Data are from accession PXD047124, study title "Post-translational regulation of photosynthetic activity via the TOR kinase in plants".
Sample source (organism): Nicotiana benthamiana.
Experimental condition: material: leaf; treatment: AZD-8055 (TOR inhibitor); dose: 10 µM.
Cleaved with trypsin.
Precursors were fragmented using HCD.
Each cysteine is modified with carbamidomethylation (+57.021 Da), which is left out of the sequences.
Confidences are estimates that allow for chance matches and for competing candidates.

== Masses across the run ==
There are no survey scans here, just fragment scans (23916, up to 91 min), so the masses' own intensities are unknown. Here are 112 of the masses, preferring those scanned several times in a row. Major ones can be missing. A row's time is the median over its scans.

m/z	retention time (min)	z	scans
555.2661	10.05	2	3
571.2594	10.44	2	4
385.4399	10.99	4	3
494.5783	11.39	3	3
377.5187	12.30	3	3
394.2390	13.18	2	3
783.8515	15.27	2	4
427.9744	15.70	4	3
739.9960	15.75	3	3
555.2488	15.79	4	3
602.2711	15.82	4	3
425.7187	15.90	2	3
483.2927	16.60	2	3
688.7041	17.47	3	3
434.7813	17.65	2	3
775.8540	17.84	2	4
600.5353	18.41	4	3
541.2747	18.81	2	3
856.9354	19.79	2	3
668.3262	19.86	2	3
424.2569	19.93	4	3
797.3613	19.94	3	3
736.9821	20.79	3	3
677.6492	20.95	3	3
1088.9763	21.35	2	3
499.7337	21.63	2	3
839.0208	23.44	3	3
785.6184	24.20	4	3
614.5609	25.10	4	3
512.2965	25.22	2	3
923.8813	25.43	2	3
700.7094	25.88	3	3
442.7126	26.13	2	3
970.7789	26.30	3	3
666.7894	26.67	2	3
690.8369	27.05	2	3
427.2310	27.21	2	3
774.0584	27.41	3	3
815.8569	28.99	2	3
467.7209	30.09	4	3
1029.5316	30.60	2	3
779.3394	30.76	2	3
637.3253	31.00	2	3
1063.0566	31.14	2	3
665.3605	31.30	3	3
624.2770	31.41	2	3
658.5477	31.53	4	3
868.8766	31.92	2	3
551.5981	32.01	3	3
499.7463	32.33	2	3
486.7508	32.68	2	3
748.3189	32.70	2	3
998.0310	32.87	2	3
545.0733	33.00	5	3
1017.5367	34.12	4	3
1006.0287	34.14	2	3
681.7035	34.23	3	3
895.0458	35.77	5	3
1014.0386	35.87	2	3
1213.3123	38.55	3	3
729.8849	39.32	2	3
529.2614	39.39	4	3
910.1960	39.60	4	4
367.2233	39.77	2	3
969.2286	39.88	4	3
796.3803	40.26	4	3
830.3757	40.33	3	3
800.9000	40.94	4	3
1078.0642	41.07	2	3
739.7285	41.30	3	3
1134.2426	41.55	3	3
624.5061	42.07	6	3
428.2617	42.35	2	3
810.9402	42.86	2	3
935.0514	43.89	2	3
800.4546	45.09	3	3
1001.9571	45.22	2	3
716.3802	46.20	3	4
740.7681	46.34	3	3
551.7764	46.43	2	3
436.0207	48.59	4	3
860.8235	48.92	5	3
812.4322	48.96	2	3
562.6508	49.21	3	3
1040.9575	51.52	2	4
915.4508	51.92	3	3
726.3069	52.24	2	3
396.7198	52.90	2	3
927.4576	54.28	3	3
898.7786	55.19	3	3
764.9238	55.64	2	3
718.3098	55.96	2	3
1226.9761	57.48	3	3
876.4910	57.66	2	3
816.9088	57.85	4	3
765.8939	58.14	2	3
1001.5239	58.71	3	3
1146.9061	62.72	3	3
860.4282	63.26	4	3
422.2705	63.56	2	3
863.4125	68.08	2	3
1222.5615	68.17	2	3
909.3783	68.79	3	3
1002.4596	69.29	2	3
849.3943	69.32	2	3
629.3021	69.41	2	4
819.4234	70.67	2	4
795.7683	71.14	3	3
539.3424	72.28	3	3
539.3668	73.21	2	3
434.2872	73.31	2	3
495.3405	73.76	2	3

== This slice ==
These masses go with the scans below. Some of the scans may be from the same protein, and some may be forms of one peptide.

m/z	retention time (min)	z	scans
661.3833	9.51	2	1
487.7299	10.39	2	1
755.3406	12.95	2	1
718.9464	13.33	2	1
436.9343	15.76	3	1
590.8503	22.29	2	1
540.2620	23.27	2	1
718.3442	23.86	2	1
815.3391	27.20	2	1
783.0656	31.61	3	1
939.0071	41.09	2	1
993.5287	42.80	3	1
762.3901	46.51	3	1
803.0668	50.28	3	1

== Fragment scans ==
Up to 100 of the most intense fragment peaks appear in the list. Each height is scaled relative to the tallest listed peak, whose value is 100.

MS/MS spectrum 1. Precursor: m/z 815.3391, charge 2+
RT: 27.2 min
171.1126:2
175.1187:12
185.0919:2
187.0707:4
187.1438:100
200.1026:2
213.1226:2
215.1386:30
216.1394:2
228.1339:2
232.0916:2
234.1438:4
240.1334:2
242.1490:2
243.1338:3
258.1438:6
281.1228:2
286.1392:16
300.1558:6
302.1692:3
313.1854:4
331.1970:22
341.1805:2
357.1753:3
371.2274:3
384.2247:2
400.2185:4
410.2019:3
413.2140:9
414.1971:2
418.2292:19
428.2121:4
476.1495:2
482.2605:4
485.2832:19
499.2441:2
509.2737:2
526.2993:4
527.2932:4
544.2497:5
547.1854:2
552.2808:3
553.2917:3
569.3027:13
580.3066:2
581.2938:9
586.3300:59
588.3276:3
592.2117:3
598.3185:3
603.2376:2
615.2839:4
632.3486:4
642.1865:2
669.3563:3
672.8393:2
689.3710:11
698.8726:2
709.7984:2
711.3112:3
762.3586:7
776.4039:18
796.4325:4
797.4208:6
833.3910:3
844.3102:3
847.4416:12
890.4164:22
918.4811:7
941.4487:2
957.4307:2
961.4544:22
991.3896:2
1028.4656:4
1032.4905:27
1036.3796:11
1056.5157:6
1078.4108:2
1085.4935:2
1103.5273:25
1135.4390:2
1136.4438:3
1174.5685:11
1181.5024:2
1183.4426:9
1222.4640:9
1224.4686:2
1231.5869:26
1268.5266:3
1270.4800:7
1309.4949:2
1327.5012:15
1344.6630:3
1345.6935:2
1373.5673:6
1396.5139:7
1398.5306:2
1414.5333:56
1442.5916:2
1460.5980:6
Sequence: no peptide assigned

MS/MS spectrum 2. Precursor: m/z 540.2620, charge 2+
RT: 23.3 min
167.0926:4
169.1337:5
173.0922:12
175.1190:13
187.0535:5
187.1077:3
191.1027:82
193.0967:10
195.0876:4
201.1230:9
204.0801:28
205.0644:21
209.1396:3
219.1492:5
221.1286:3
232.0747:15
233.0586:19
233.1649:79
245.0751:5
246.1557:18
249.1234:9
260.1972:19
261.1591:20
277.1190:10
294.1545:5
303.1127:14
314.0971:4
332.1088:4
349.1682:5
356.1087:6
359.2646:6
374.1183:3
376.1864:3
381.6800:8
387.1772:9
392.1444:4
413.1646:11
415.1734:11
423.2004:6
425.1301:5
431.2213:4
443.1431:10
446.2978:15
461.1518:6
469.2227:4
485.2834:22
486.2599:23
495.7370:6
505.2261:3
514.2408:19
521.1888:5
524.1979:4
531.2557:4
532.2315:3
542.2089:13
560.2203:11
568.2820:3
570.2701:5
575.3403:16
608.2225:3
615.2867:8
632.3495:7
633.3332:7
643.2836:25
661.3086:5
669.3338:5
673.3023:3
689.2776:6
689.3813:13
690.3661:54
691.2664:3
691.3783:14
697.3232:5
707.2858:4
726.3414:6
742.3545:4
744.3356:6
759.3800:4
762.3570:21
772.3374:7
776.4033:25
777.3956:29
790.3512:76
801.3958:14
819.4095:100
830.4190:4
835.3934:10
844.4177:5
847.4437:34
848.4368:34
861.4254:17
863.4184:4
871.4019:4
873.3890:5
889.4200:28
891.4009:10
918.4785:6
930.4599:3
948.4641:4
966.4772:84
Sequence: GYGHVEFVTA (confidence 0.99)
Identified fragments: 173.0922: y2-H2O; 191.1027: y2; 193.0967: a2; 294.1545: int. GHV; 376.1864: int. VEF; 387.1772: a4; 415.1734: b4; 423.2004: int. GHVE; 495.7370: b9²⁺; 514.2408: b5; 531.2557: prec-H2O²⁺; 615.2867: a6; 643.2836: b6; 762.3570: a7; 772.3374: b7-H2O; 790.3512: b7; 861.4254: a8; 871.4019: b8-H2O; 889.4200: b8

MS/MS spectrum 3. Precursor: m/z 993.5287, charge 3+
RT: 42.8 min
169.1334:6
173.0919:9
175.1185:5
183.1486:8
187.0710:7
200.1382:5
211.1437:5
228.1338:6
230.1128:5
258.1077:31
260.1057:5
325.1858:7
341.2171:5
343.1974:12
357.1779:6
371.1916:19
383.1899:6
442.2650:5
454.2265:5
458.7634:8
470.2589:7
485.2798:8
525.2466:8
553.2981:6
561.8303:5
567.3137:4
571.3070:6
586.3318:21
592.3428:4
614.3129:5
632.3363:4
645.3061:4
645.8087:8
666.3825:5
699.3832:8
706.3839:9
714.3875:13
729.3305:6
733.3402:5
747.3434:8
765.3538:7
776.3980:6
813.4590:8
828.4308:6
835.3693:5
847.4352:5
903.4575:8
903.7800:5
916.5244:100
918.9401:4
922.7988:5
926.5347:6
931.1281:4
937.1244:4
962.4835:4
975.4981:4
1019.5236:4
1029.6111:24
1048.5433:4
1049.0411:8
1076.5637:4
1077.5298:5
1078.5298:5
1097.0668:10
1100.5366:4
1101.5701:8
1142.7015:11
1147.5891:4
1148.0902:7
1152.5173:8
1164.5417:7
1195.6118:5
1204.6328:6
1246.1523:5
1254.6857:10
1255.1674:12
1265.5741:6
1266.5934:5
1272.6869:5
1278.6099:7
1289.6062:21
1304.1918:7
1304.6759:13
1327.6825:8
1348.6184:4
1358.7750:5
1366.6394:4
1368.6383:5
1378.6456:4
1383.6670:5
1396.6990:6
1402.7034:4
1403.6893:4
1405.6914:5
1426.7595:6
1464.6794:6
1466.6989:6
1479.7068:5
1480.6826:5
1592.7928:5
Sequence: ADAIVTLTPHQGQEASSELLPINFGGLAK isolated at M+1 (confidence 0.95)
Identified fragments: 187.0710: b2; 200.1382: y2-H2O; 228.1338: int. GGL; 230.1128: a3; 258.1077: b3; 325.1858: int. PIN; 343.1974: a4; 371.1916: b4; 442.2650: a5; 458.7634: y9²⁺; 470.2589: b5; 553.2981: b6-H2O; 571.3070: b6; 592.3428: y6; 666.3825: b7-H2O; 706.3839: y7; 714.3875: y14-H2O²⁺; 916.5244: y9; 1029.6111: y10; 1048.5433: y20²⁺; 1049.0411: y20²⁺+i; 1097.0668: y21²⁺; 1142.7015: y11; 1195.6118: y23-NH3²⁺; 1204.6328: b12; 1246.1523: y24-NH3²⁺; 1304.1918: y25²⁺; 1358.7750: y13

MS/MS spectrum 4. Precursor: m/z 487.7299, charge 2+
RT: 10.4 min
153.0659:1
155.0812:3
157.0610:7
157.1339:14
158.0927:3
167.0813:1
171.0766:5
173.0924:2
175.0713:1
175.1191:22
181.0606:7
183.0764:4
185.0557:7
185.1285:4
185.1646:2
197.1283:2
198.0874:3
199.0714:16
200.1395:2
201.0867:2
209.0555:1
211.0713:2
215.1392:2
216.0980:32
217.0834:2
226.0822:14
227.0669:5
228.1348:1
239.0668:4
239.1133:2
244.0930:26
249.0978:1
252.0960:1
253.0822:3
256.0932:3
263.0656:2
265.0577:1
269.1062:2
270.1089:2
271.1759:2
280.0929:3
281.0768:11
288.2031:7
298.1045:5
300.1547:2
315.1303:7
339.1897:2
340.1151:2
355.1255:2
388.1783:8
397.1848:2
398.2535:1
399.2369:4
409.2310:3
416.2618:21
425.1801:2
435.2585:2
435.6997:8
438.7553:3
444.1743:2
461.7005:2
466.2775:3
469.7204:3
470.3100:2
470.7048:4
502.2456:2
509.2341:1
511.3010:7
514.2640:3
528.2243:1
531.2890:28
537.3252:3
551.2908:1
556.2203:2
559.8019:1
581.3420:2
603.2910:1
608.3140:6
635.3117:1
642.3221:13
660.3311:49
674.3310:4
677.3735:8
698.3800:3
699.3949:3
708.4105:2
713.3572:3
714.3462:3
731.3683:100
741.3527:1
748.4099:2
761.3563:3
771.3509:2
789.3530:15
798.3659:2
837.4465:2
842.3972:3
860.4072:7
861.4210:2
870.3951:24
Sequence: NEAEDQIR (confidence 0.99)
Identified fragments: 158.0927: y1-NH3; 173.0924: int. EA-CO; 175.1191: y1; 183.0764: int. EA-H2O; 201.0867: int. EA; 216.0980: a2; 226.0822: b2-H2O; 227.0669: b2-NH3; 244.0930: b2; 271.1759: y2-NH3; 288.2031: y2; 298.1045: b3-NH3; 315.1303: b3; 398.2535: y3-H2O; 399.2369: y3-NH3; 416.2618: y3; 444.1743: b4; 514.2640: y4-NH3; 531.2890: y4; 642.3221: y5-H2O; 660.3311: y5; 713.3572: y6-H2O; 714.3462: y6-NH3; 731.3683: y6; 842.3972: y7-H2O; 860.4072: y7
Likely interfering peptide: ALDATHMSK, charge 2, m/z 487.24; its peaks: 185.1285: b2; 300.1547: b3; 502.2456: y4; 603.2910: y5; 674.3310: y6; 789.3530: y7

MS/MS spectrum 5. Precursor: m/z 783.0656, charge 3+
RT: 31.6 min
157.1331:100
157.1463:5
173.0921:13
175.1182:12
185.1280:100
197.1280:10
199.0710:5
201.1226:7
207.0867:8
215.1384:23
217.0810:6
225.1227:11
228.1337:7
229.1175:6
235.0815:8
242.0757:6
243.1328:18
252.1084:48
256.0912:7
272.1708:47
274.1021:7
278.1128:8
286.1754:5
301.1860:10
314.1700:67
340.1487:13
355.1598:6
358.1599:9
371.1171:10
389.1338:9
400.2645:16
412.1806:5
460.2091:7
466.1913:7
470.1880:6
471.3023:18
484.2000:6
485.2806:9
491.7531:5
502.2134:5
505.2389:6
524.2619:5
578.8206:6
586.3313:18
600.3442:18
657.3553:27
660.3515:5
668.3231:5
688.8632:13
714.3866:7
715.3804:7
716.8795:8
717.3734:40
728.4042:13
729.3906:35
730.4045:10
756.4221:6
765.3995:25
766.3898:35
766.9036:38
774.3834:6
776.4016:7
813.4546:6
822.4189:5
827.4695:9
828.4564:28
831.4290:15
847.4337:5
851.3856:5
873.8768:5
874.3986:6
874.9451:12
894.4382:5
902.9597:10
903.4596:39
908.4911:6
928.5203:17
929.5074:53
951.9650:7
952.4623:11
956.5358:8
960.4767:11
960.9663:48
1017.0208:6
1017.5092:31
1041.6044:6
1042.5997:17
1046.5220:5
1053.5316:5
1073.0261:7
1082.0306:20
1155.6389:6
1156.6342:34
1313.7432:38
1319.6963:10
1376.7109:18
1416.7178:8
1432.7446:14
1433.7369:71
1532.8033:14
Sequence: ALELDGSEVGGYNLTVQ[+0.9840]EAKPR (confidence 0.85) or ALELDGSEVGGYN[+0.9840]LTVQEAKPR (confidence 0.10)
Identified fragments under the best match: 157.1331: a2; 175.1182: y1; 185.1280: b2; 197.1280: int. LT-H2O; 199.0710: int. SE-H2O; 201.1226: int. TV; 215.1384: int. LT; 217.0810: int. SE; 225.1227: int. LE-H2O; 228.1337: int. NL; 229.1175: int. LD; 243.1328: int. LE; 256.0912: int. GSE-H2O; 272.1708: y2; 274.1021: int. GSE; 278.1128: int. YN; 286.1754: a3; 314.1700: b3; 340.1487: int. ELD-H2O; 358.1599: int. ELD; 400.2645: y3; 471.3023: y4; 578.8206: y10²⁺; 600.3442: y5; 660.3515: y11²⁺; 668.3231: b7-H2O; 688.8632: y12²⁺; 717.3734: y13²⁺; 729.3906: y6; 766.9036: y14²⁺; 822.4189: y15-H2O²⁺; 828.4564: y7; 831.4290: y15²⁺; 874.9451: y16²⁺; 894.4382: y17-H2O²⁺; 903.4596: y17²⁺; 929.5074: y8; 951.9650: y18-H2O²⁺; 952.4623: y18-NH3²⁺; 960.9663: y18²⁺; 1017.5092: y19²⁺; 1042.5997: y9; 1073.0261: y20-H2O²⁺; 1082.0306: y20²⁺; 1156.6342: y10; 1319.6963: y11; 1376.7109: y12; 1416.7178: y13-NH3; 1433.7369: y13; 1532.8033: y14

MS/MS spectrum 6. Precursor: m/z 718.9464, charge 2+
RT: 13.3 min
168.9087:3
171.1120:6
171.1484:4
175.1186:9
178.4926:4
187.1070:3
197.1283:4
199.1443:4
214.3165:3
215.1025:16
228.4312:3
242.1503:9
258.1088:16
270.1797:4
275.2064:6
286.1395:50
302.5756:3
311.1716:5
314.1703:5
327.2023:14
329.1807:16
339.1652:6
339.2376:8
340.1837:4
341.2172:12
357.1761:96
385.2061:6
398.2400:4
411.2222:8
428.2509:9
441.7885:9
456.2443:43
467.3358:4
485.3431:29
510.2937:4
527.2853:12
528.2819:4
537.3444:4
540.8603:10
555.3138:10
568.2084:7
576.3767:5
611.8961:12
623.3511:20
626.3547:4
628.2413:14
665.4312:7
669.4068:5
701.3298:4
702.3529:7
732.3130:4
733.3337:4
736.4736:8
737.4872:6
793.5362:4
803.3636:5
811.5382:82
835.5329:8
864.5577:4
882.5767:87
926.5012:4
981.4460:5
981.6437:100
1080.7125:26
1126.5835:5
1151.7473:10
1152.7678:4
Sequence: VDAAVVAPTKPLKK (confidence 0.99)
Identified fragments: 171.1120: int. AV; 171.1484: int. VV-CO; 187.1070: a2; 199.1443: int. VV; 215.1025: b2; 242.1503: int. AAV; 258.1088: int. DAA; 270.1797: int. AVV; 275.2064: y2; 286.1395: b3; 327.2023: int. PTK; 329.1807: a4; 339.1652: b4-H2O; 339.2376: int. KPL; 341.2172: int. AAVV; 357.1761: b4; 398.2400: int. APTK; 428.2509: a5; 441.7885: y8²⁺; 456.2443: b5; 467.3358: y4-H2O; 485.3431: y4; 540.8603: y10²⁺; 555.3138: b6; 576.3767: y11²⁺; 611.8961: y12²⁺; 626.3547: b7; 665.4312: int. PTKPLK; 669.4068: y13²⁺; 811.5382: y7; 864.5577: y8-H2O; 882.5767: y8; 981.6437: y9; 1080.7125: y10; 1151.7473: y11

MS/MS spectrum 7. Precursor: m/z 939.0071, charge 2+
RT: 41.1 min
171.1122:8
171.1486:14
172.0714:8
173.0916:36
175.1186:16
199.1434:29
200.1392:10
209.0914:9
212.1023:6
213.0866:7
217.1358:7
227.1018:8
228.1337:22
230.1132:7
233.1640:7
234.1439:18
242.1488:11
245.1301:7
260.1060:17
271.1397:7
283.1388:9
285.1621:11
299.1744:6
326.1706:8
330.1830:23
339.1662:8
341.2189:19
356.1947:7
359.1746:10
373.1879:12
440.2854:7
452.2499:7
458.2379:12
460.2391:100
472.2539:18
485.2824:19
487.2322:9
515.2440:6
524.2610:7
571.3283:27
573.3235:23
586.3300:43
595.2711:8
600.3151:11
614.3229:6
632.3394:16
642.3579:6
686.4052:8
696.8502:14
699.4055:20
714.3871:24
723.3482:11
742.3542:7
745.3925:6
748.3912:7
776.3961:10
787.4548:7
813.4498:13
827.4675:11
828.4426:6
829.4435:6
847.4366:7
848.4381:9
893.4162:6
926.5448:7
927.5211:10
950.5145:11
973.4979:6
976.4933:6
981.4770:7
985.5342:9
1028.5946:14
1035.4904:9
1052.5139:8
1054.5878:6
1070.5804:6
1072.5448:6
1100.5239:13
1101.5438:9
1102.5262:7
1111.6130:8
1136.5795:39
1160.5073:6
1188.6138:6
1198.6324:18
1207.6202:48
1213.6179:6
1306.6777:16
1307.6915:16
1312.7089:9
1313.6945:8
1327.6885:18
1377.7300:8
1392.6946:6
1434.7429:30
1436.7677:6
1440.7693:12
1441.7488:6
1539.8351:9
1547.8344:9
Sequence: VVMLGAVAGEYTLLPESK (confidence 0.99)
Identified fragments: 171.1486: a2; 199.1434: b2; 228.1337: int. GAV; 234.1439: y2; 242.1488: int. LGA; 330.1830: b3; 341.2189: int. LGAV; 373.1879: int. MLGA; 460.2391: y4; 571.3283: b6; 573.3235: y5; 686.4052: y6; 787.4548: y7; 950.5145: y8; 1072.5448: b11-H2O; 1136.5795: y10; 1207.6202: y11; 1306.6777: y12; 1307.6915: y12+i; 1377.7300: y13; 1434.7429: y14; 1547.8344: y15

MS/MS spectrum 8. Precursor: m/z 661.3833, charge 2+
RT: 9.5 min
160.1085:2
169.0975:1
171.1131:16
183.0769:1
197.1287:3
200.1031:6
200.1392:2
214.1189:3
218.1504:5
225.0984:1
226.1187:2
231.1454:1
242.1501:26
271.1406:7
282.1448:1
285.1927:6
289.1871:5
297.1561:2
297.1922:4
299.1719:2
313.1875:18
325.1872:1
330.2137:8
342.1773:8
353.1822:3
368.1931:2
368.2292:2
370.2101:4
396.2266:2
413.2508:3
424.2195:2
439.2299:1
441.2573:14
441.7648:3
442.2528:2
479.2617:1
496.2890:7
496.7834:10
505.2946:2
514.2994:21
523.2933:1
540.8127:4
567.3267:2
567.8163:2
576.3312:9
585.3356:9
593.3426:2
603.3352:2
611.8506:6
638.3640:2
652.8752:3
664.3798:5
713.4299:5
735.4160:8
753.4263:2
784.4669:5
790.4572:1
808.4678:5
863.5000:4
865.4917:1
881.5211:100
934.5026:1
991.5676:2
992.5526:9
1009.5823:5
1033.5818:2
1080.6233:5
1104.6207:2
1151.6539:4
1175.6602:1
Sequence: VAAAQPAKAPQAAK (confidence 0.99)
Identified fragments: 169.0975: int. PA; 171.1131: b2; 200.1031: int. AQ; 200.1392: y2-H2O; 214.1189: int. AAA; 218.1504: y2; 226.1187: int. QP; 242.1501: b3; 271.1406: int. AAQ; 285.1927: a4; 289.1871: y3; 297.1561: int. AQP; 297.1922: int. PAK; 313.1875: b4; 342.1773: int. AAAQ; 368.1931: int. AAQP; 368.2292: int. PAKA; 396.2266: b9-NH3²⁺; 424.2195: b5-NH3; 496.7834: y10-NH3²⁺; 505.2946: y10²⁺; 514.2994: y5; 540.8127: y11²⁺; 567.8163: y12-NH3²⁺; 576.3312: y12²⁺; 585.3356: y6; 593.3426: int. PAKAPQ; 603.3352: y13-NH3²⁺; 611.8506: y13²⁺; 652.8752: prec-NH3²⁺; 713.4299: y7; 784.4669: y8; 790.4572: b9-H2O; 808.4678: b9; 881.5211: y9; 992.5526: y10-NH3; 1009.5823: y10; 1033.5818: b11; 1080.6233: y11; 1104.6207: b12; 1151.6539: y12; 1175.6602: b13

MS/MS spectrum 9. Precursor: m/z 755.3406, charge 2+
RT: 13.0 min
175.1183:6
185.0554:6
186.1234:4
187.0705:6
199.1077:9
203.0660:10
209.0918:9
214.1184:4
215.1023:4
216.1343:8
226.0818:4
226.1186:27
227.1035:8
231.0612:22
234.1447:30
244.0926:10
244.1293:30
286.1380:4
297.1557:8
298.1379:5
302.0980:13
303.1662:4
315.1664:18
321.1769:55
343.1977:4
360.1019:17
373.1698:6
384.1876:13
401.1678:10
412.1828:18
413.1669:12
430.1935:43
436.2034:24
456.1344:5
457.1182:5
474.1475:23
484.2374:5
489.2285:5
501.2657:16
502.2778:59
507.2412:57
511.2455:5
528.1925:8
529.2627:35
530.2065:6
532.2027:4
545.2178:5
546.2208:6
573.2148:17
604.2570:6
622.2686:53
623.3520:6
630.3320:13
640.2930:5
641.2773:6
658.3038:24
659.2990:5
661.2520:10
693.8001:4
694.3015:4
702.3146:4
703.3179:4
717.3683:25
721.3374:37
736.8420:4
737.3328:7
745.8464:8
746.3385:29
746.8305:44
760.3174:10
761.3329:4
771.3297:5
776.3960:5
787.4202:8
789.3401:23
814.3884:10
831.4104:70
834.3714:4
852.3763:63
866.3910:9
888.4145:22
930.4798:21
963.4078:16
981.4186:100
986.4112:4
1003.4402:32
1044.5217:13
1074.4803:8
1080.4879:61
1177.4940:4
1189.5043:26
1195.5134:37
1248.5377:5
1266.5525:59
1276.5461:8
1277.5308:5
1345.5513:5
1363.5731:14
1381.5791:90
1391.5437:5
Sequence: KDADVEMVDADSSK (confidence 0.99)
Identified fragments: 185.0554: int. DS-H2O; 187.0705: int. DA; 203.0660: int. DS; 215.1023: int. DV; 216.1343: a2; 226.1186: b2-H2O; 227.1035: b2-NH3; 234.1447: y2; 244.1293: b2; 286.1380: int. ADV; 297.1557: b3-H2O; 298.1379: b3-NH3; 302.0980: int. DAD; 303.1662: y3-H2O; 315.1664: b3; 321.1769: y3; 401.1678: int. DADV; 412.1828: b4-H2O; 413.1669: b4-NH3; 430.1935: b4; 436.2034: y4; 489.2285: y5-H2O; 501.2657: a5; 507.2412: y5; 529.2627: b5; 604.2570: y6-H2O; 622.2686: y6; 640.2930: b6-H2O; 641.2773: b6-NH3; 658.3038: b6; 721.3374: y7; 746.3385: prec-H2O²⁺; 746.8305: prec-NH3²⁺; 771.3297: b7-H2O; 789.3401: b7; 834.3714: y8-H2O; 852.3763: y8; 888.4145: b8; 963.4078: y9-H2O; 981.4186: y9; 986.4112: b9-NH3; 1003.4402: b9; 1074.4803: b10; 1080.4879: y10; 1177.4940: y11-H2O; 1189.5043: b11; 1195.5134: y11; 1248.5377: y12-H2O; 1266.5525: y12; 1276.5461: b12; 1345.5513: b13-H2O; 1363.5731: b13; 1381.5791: y13

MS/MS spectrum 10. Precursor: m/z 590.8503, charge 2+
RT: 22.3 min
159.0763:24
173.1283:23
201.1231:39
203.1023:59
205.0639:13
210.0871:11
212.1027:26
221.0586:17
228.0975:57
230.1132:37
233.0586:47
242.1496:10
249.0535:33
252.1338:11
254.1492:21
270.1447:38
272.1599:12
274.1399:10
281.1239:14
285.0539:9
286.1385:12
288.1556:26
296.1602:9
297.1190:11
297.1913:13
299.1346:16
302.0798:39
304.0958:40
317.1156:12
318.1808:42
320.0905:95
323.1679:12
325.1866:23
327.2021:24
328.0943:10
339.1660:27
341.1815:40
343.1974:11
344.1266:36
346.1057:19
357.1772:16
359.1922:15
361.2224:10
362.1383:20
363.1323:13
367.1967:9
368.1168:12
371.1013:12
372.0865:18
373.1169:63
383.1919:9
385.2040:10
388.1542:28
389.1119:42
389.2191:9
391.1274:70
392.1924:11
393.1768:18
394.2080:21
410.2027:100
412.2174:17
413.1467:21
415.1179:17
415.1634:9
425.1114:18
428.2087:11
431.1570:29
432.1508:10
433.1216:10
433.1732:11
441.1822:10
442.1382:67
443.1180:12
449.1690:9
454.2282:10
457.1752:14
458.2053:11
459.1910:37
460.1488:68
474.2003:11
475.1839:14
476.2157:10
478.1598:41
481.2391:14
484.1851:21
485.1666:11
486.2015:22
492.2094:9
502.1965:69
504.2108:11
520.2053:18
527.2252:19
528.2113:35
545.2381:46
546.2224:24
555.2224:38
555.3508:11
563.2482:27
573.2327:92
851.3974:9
Sequence: VDAAVVAPTKPL (confidence 0.30)
Identified fragments: 286.1385: b3; 339.1660: b4-H2O; 357.1772: b4; 555.3508: y5

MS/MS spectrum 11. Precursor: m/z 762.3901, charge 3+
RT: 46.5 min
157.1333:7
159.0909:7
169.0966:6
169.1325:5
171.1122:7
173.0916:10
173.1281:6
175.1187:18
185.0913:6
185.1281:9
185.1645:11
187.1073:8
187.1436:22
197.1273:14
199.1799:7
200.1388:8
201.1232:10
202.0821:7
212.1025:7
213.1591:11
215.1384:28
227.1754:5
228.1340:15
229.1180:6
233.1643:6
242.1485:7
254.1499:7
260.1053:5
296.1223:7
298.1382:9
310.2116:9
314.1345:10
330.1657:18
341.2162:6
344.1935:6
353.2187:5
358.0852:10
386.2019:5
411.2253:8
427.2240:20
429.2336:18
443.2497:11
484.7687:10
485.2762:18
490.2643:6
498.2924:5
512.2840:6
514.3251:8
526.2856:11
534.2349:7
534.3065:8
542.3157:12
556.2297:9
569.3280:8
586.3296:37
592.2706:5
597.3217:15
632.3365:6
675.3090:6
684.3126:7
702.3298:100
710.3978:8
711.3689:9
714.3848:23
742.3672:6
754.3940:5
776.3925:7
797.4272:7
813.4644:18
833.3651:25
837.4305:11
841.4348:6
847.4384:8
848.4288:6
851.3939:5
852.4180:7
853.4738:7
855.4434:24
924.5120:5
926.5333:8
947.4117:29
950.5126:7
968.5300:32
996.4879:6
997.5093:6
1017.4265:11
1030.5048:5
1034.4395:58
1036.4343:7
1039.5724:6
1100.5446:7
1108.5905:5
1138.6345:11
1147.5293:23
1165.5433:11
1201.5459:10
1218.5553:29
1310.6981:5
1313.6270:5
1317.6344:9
Sequence: ITLDVPSELVALSNMPAEEEK (confidence 0.99)
Identified fragments: 157.1333: int. AL-CO; 169.0966: int. PA; 171.1122: int. VA; 173.1281: int. LS-CO; 185.0913: int. PS; 185.1281: int. AL; 185.1645: int. LV-CO; 187.1436: a2; 197.1273: b2-H2O; 201.1232: int. LS; 202.0821: int. SN; 213.1591: int. LV; 215.1384: b2; 229.1180: int. LD; 296.1223: int. PSE-H2O; 298.1382: int. PAE; 310.2116: b3-H2O; 314.1345: int. PSE; 330.1657: int. TLD; 386.2019: int. ALSN; 429.2336: int. TLDV; 443.2497: b4; 514.3251: a5; 526.2856: int. PSELV; 534.2349: y4; 542.3157: b5; 597.3217: int. PSELVA; 684.3126: y6-H2O; 702.3298: y6; 833.3651: y7; 837.4305: b8-H2O; 855.4434: b8; 947.4117: y8; 950.5126: b9-H2O; 968.5300: b9; 1017.4265: y9-NH3; 1034.4395: y9; 1138.6345: b11; 1147.5293: y10; 1201.5459: y11-NH3; 1218.5553: y11; 1317.6344: y12

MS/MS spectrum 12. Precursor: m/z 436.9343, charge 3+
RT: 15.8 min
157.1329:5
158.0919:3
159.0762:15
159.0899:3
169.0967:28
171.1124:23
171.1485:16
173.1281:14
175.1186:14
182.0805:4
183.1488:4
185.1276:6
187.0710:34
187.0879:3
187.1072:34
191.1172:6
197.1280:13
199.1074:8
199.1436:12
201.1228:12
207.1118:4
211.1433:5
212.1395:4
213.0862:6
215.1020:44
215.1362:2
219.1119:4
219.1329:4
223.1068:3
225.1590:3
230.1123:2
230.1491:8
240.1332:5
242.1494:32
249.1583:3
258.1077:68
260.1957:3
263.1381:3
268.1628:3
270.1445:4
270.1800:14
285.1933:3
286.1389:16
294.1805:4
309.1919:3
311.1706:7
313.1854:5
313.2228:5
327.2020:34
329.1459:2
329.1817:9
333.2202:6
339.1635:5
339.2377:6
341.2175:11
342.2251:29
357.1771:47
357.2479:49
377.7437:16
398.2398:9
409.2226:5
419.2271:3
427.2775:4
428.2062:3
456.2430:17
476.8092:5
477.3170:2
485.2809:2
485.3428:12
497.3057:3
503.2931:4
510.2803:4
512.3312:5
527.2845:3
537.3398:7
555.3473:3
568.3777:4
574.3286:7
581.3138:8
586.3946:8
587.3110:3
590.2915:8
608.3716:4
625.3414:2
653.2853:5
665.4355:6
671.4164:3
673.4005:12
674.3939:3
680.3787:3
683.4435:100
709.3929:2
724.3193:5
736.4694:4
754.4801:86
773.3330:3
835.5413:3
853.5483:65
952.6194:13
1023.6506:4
Relative to scan 6, this peptide measures about 128.10 Da lighter. The peaks in common include that scan's b2, b3, b4 and b5. Moved by the same mass, divided by the ion's charge: scan 6's y4 to 357.2479 (y3 here), y7 to 683.4435 (y6 here), y8 to 754.4801 (y7 here), y8²⁺ to 377.7437 (y7²⁺ here), y9 to 853.5483 (y8 here).
Sequence: VDAAVVAPTKPLK (confidence 0.99)
Identified fragments: 159.0762: int. DA-CO; 169.0967: int. AP; 171.1124: int. AV; 171.1485: int. VV-CO; 183.1488: int. PL-CO; 187.0710: int. DA; 187.1072: a2; 199.1074: int. PT; 199.1436: int. VV; 211.1433: int. PL; 212.1395: int. TK-H2O; 215.1020: b2; 230.1491: int. TK; 242.1494: int. AAV; 258.1077: int. DAA; 260.1957: y2; 268.1628: int. VAP; 270.1445: int. APT; 270.1800: int. AVV; 286.1389: b3; 309.1919: int. PTK-H2O; 327.2020: int. PTK; 329.1817: a4; 333.2202: y6-H2O²⁺; 339.1635: b4-H2O; 339.2377: y3-H2O; 341.2175: int. AAVV; 342.2251: y6²⁺; 357.1771: b4; 357.2479: y3; 377.7437: y7²⁺; 398.2398: int. APTK; 427.2775: y8²⁺; 456.2430: b5; 476.8092: y9²⁺; 485.3428: y4; 512.3312: y10²⁺; 537.3398: int. PTKPL; 568.3777: y5-H2O; 586.3946: y5; 665.4355: y6-H2O; 683.4435: y6; 736.4694: y7-H2O; 754.4801: y7; 835.5413: y8-H2O; 853.5483: y8; 952.6194: y9; 1023.6506: y10

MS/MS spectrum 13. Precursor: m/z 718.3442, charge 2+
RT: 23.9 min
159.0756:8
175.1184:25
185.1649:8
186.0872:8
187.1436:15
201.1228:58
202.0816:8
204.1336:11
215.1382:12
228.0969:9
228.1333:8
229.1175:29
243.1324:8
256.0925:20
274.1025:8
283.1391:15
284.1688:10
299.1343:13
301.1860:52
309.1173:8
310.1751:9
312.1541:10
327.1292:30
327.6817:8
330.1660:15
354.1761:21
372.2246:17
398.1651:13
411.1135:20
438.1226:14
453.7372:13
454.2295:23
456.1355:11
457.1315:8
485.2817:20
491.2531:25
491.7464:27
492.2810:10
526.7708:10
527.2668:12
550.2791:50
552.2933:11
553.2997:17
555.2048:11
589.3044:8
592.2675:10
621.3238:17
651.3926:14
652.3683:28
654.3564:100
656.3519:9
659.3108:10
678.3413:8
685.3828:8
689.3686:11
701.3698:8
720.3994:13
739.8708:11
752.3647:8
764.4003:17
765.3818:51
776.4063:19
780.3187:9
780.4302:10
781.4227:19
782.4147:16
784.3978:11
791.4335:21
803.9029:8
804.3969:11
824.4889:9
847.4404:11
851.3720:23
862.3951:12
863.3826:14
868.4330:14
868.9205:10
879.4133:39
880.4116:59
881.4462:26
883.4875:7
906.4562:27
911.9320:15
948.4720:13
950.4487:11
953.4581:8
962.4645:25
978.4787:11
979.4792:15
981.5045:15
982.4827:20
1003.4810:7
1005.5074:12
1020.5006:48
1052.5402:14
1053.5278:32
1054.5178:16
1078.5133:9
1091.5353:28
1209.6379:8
Sequence: EGSAANDAVETMIK (confidence 0.90)
Identified fragments: 159.0756: a2; 256.0925: b3-H2O; 274.1025: b3; 327.1292: b4-H2O; 398.1651: b5-H2O; 453.7372: y8²⁺; 492.2810: y4; 621.3238: y5; 720.3994: y6; 791.4335: y7; 906.4562: y8; 1003.4810: y9-NH3; 1020.5006: y9; 1091.5353: y10

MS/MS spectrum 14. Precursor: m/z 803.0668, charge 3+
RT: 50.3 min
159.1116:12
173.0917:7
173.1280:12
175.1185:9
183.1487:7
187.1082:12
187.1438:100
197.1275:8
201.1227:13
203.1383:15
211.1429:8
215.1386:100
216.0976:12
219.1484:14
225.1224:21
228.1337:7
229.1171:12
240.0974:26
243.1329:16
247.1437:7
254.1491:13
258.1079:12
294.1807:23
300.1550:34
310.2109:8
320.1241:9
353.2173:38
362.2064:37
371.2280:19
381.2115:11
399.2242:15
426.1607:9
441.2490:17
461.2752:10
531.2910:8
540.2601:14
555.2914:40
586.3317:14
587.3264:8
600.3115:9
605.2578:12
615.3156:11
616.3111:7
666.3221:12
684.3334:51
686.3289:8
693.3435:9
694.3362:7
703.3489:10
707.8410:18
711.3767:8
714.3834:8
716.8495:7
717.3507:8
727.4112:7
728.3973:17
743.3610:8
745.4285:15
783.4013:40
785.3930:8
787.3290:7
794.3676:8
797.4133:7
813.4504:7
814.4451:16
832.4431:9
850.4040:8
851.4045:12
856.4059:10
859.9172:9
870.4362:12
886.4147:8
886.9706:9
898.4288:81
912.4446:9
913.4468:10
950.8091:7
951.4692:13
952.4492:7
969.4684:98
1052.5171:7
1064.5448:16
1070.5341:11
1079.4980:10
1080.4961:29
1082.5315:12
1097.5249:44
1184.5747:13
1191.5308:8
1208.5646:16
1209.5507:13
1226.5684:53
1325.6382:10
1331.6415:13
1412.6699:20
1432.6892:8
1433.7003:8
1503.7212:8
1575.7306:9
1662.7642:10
Sequence: TLFVGNLSYSVEQADVENFFK (confidence 0.99)
Identified fragments: 159.1116: int. SV-CO; 173.1280: int. LS-CO; 187.1082: int. SV; 187.1438: a2; 197.1275: b2-H2O; 201.1227: int. LS; 215.1386: b2; 219.1484: int. FV-CO; 228.1337: int. NL; 229.1171: int. VE; 240.0974: int. EQ-H2O; 247.1437: int. FV; 258.1079: int. EQ; 294.1807: y2; 362.2064: b3; 441.2490: y3; 461.2752: b4; 540.2601: y9-H2O²⁺; 555.2914: y4; 615.3156: b6-NH3; 666.3221: y5-H2O; 684.3334: y5; 727.4112: b7-H2O; 728.3973: b7-NH3; 745.4285: b7; 783.4013: y6; 814.4451: b8-H2O; 898.4288: y7; 969.4684: y8; 1064.5448: b10-H2O; 1080.4961: y9-NH3; 1097.5249: y9; 1208.5646: y10-H2O; 1209.5507: y10-NH3; 1226.5684: y10; 1325.6382: y11; 1412.6699: y12; 1575.7306: y13; 1662.7642: y14

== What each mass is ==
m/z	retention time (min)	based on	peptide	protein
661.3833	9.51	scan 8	VAAAQPAKAPQAAK	Uncharacterized protein LOC107776783 isoform X1 (A0AC58SW38)
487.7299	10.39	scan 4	NEAEDQIR	Uncharacterized protein LOC107776783 isoform X1 (A0AC58SW38)
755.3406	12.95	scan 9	KDADVEMVDADSSK	Uncharacterized protein LOC107776783 isoform X1 (A0AC58SW38)
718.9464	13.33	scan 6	VDAAVVAPTKPLKK	Uncharacterized protein LOC107776783 isoform X1 (A0AC58SW38)
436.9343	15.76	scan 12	VDAAVVAPTKPLK	Uncharacterized protein LOC107776783 isoform X1 (A0AC58SW38)
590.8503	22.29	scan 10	VDAAVVAPTKPL (only a guess)	Uncharacterized protein LOC107776783 isoform X1 (A0AC58SW38), if the peptide is right
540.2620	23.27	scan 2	GYGHVEFVTA	Uncharacterized protein LOC107776783 isoform X1 (A0AC58SW38)
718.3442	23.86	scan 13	EGSAANDAVETMIK	Uncharacterized protein LOC104241584 (A0A1U7Y7N9)
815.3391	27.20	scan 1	no label	-
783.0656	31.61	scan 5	ALELDGSEVGGYNLTVQ[+0.9840]EAKPR (site uncertain)	Uncharacterized protein LOC107776783 isoform X1 (A0AC58SW38)
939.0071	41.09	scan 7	VVMLGAVAGEYTLLPESK	Uncharacterized protein LOC104241584 (A0A1U7Y7N9)
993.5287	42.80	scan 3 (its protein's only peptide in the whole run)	ADAIVTLTPHQGQEASSELLPINFGGLAK isolated at M+1	a variant or close relative of Pyruvate kinase (A0A1U7VR12) (rests on one peptide)
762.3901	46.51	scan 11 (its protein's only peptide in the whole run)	ITLDVPSELVALSNMPAEEEK	Aminopeptidase (A0A1S4CL94) (rests on one peptide)
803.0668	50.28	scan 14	TLFVGNLSYSVEQADVENFFK	Uncharacterized protein LOC107776783 isoform X1 (A0AC58SW38)

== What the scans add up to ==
- Scans 2, 4, 5, 6, 8, 9, 12 and 14: 8 peptides of Uncharacterized protein LOC107776783 isoform X1 (LOC107776783, A0AC58SW38, Nicotiana tabacum). These scans cover residues 12-25, 226-239, 334-347, 364-384, 404-413, 473-480 and 525-546 of its 638 residues. Scan 10 may belong here too.
- Scans 7 and 13: 2 peptides of Uncharacterized protein LOC104241584 (LOC104241584, A0A1U7Y7N9, Nicotiana sylvestris). These scans cover residues 629-642 and 2094-2111 of its 2133 residues.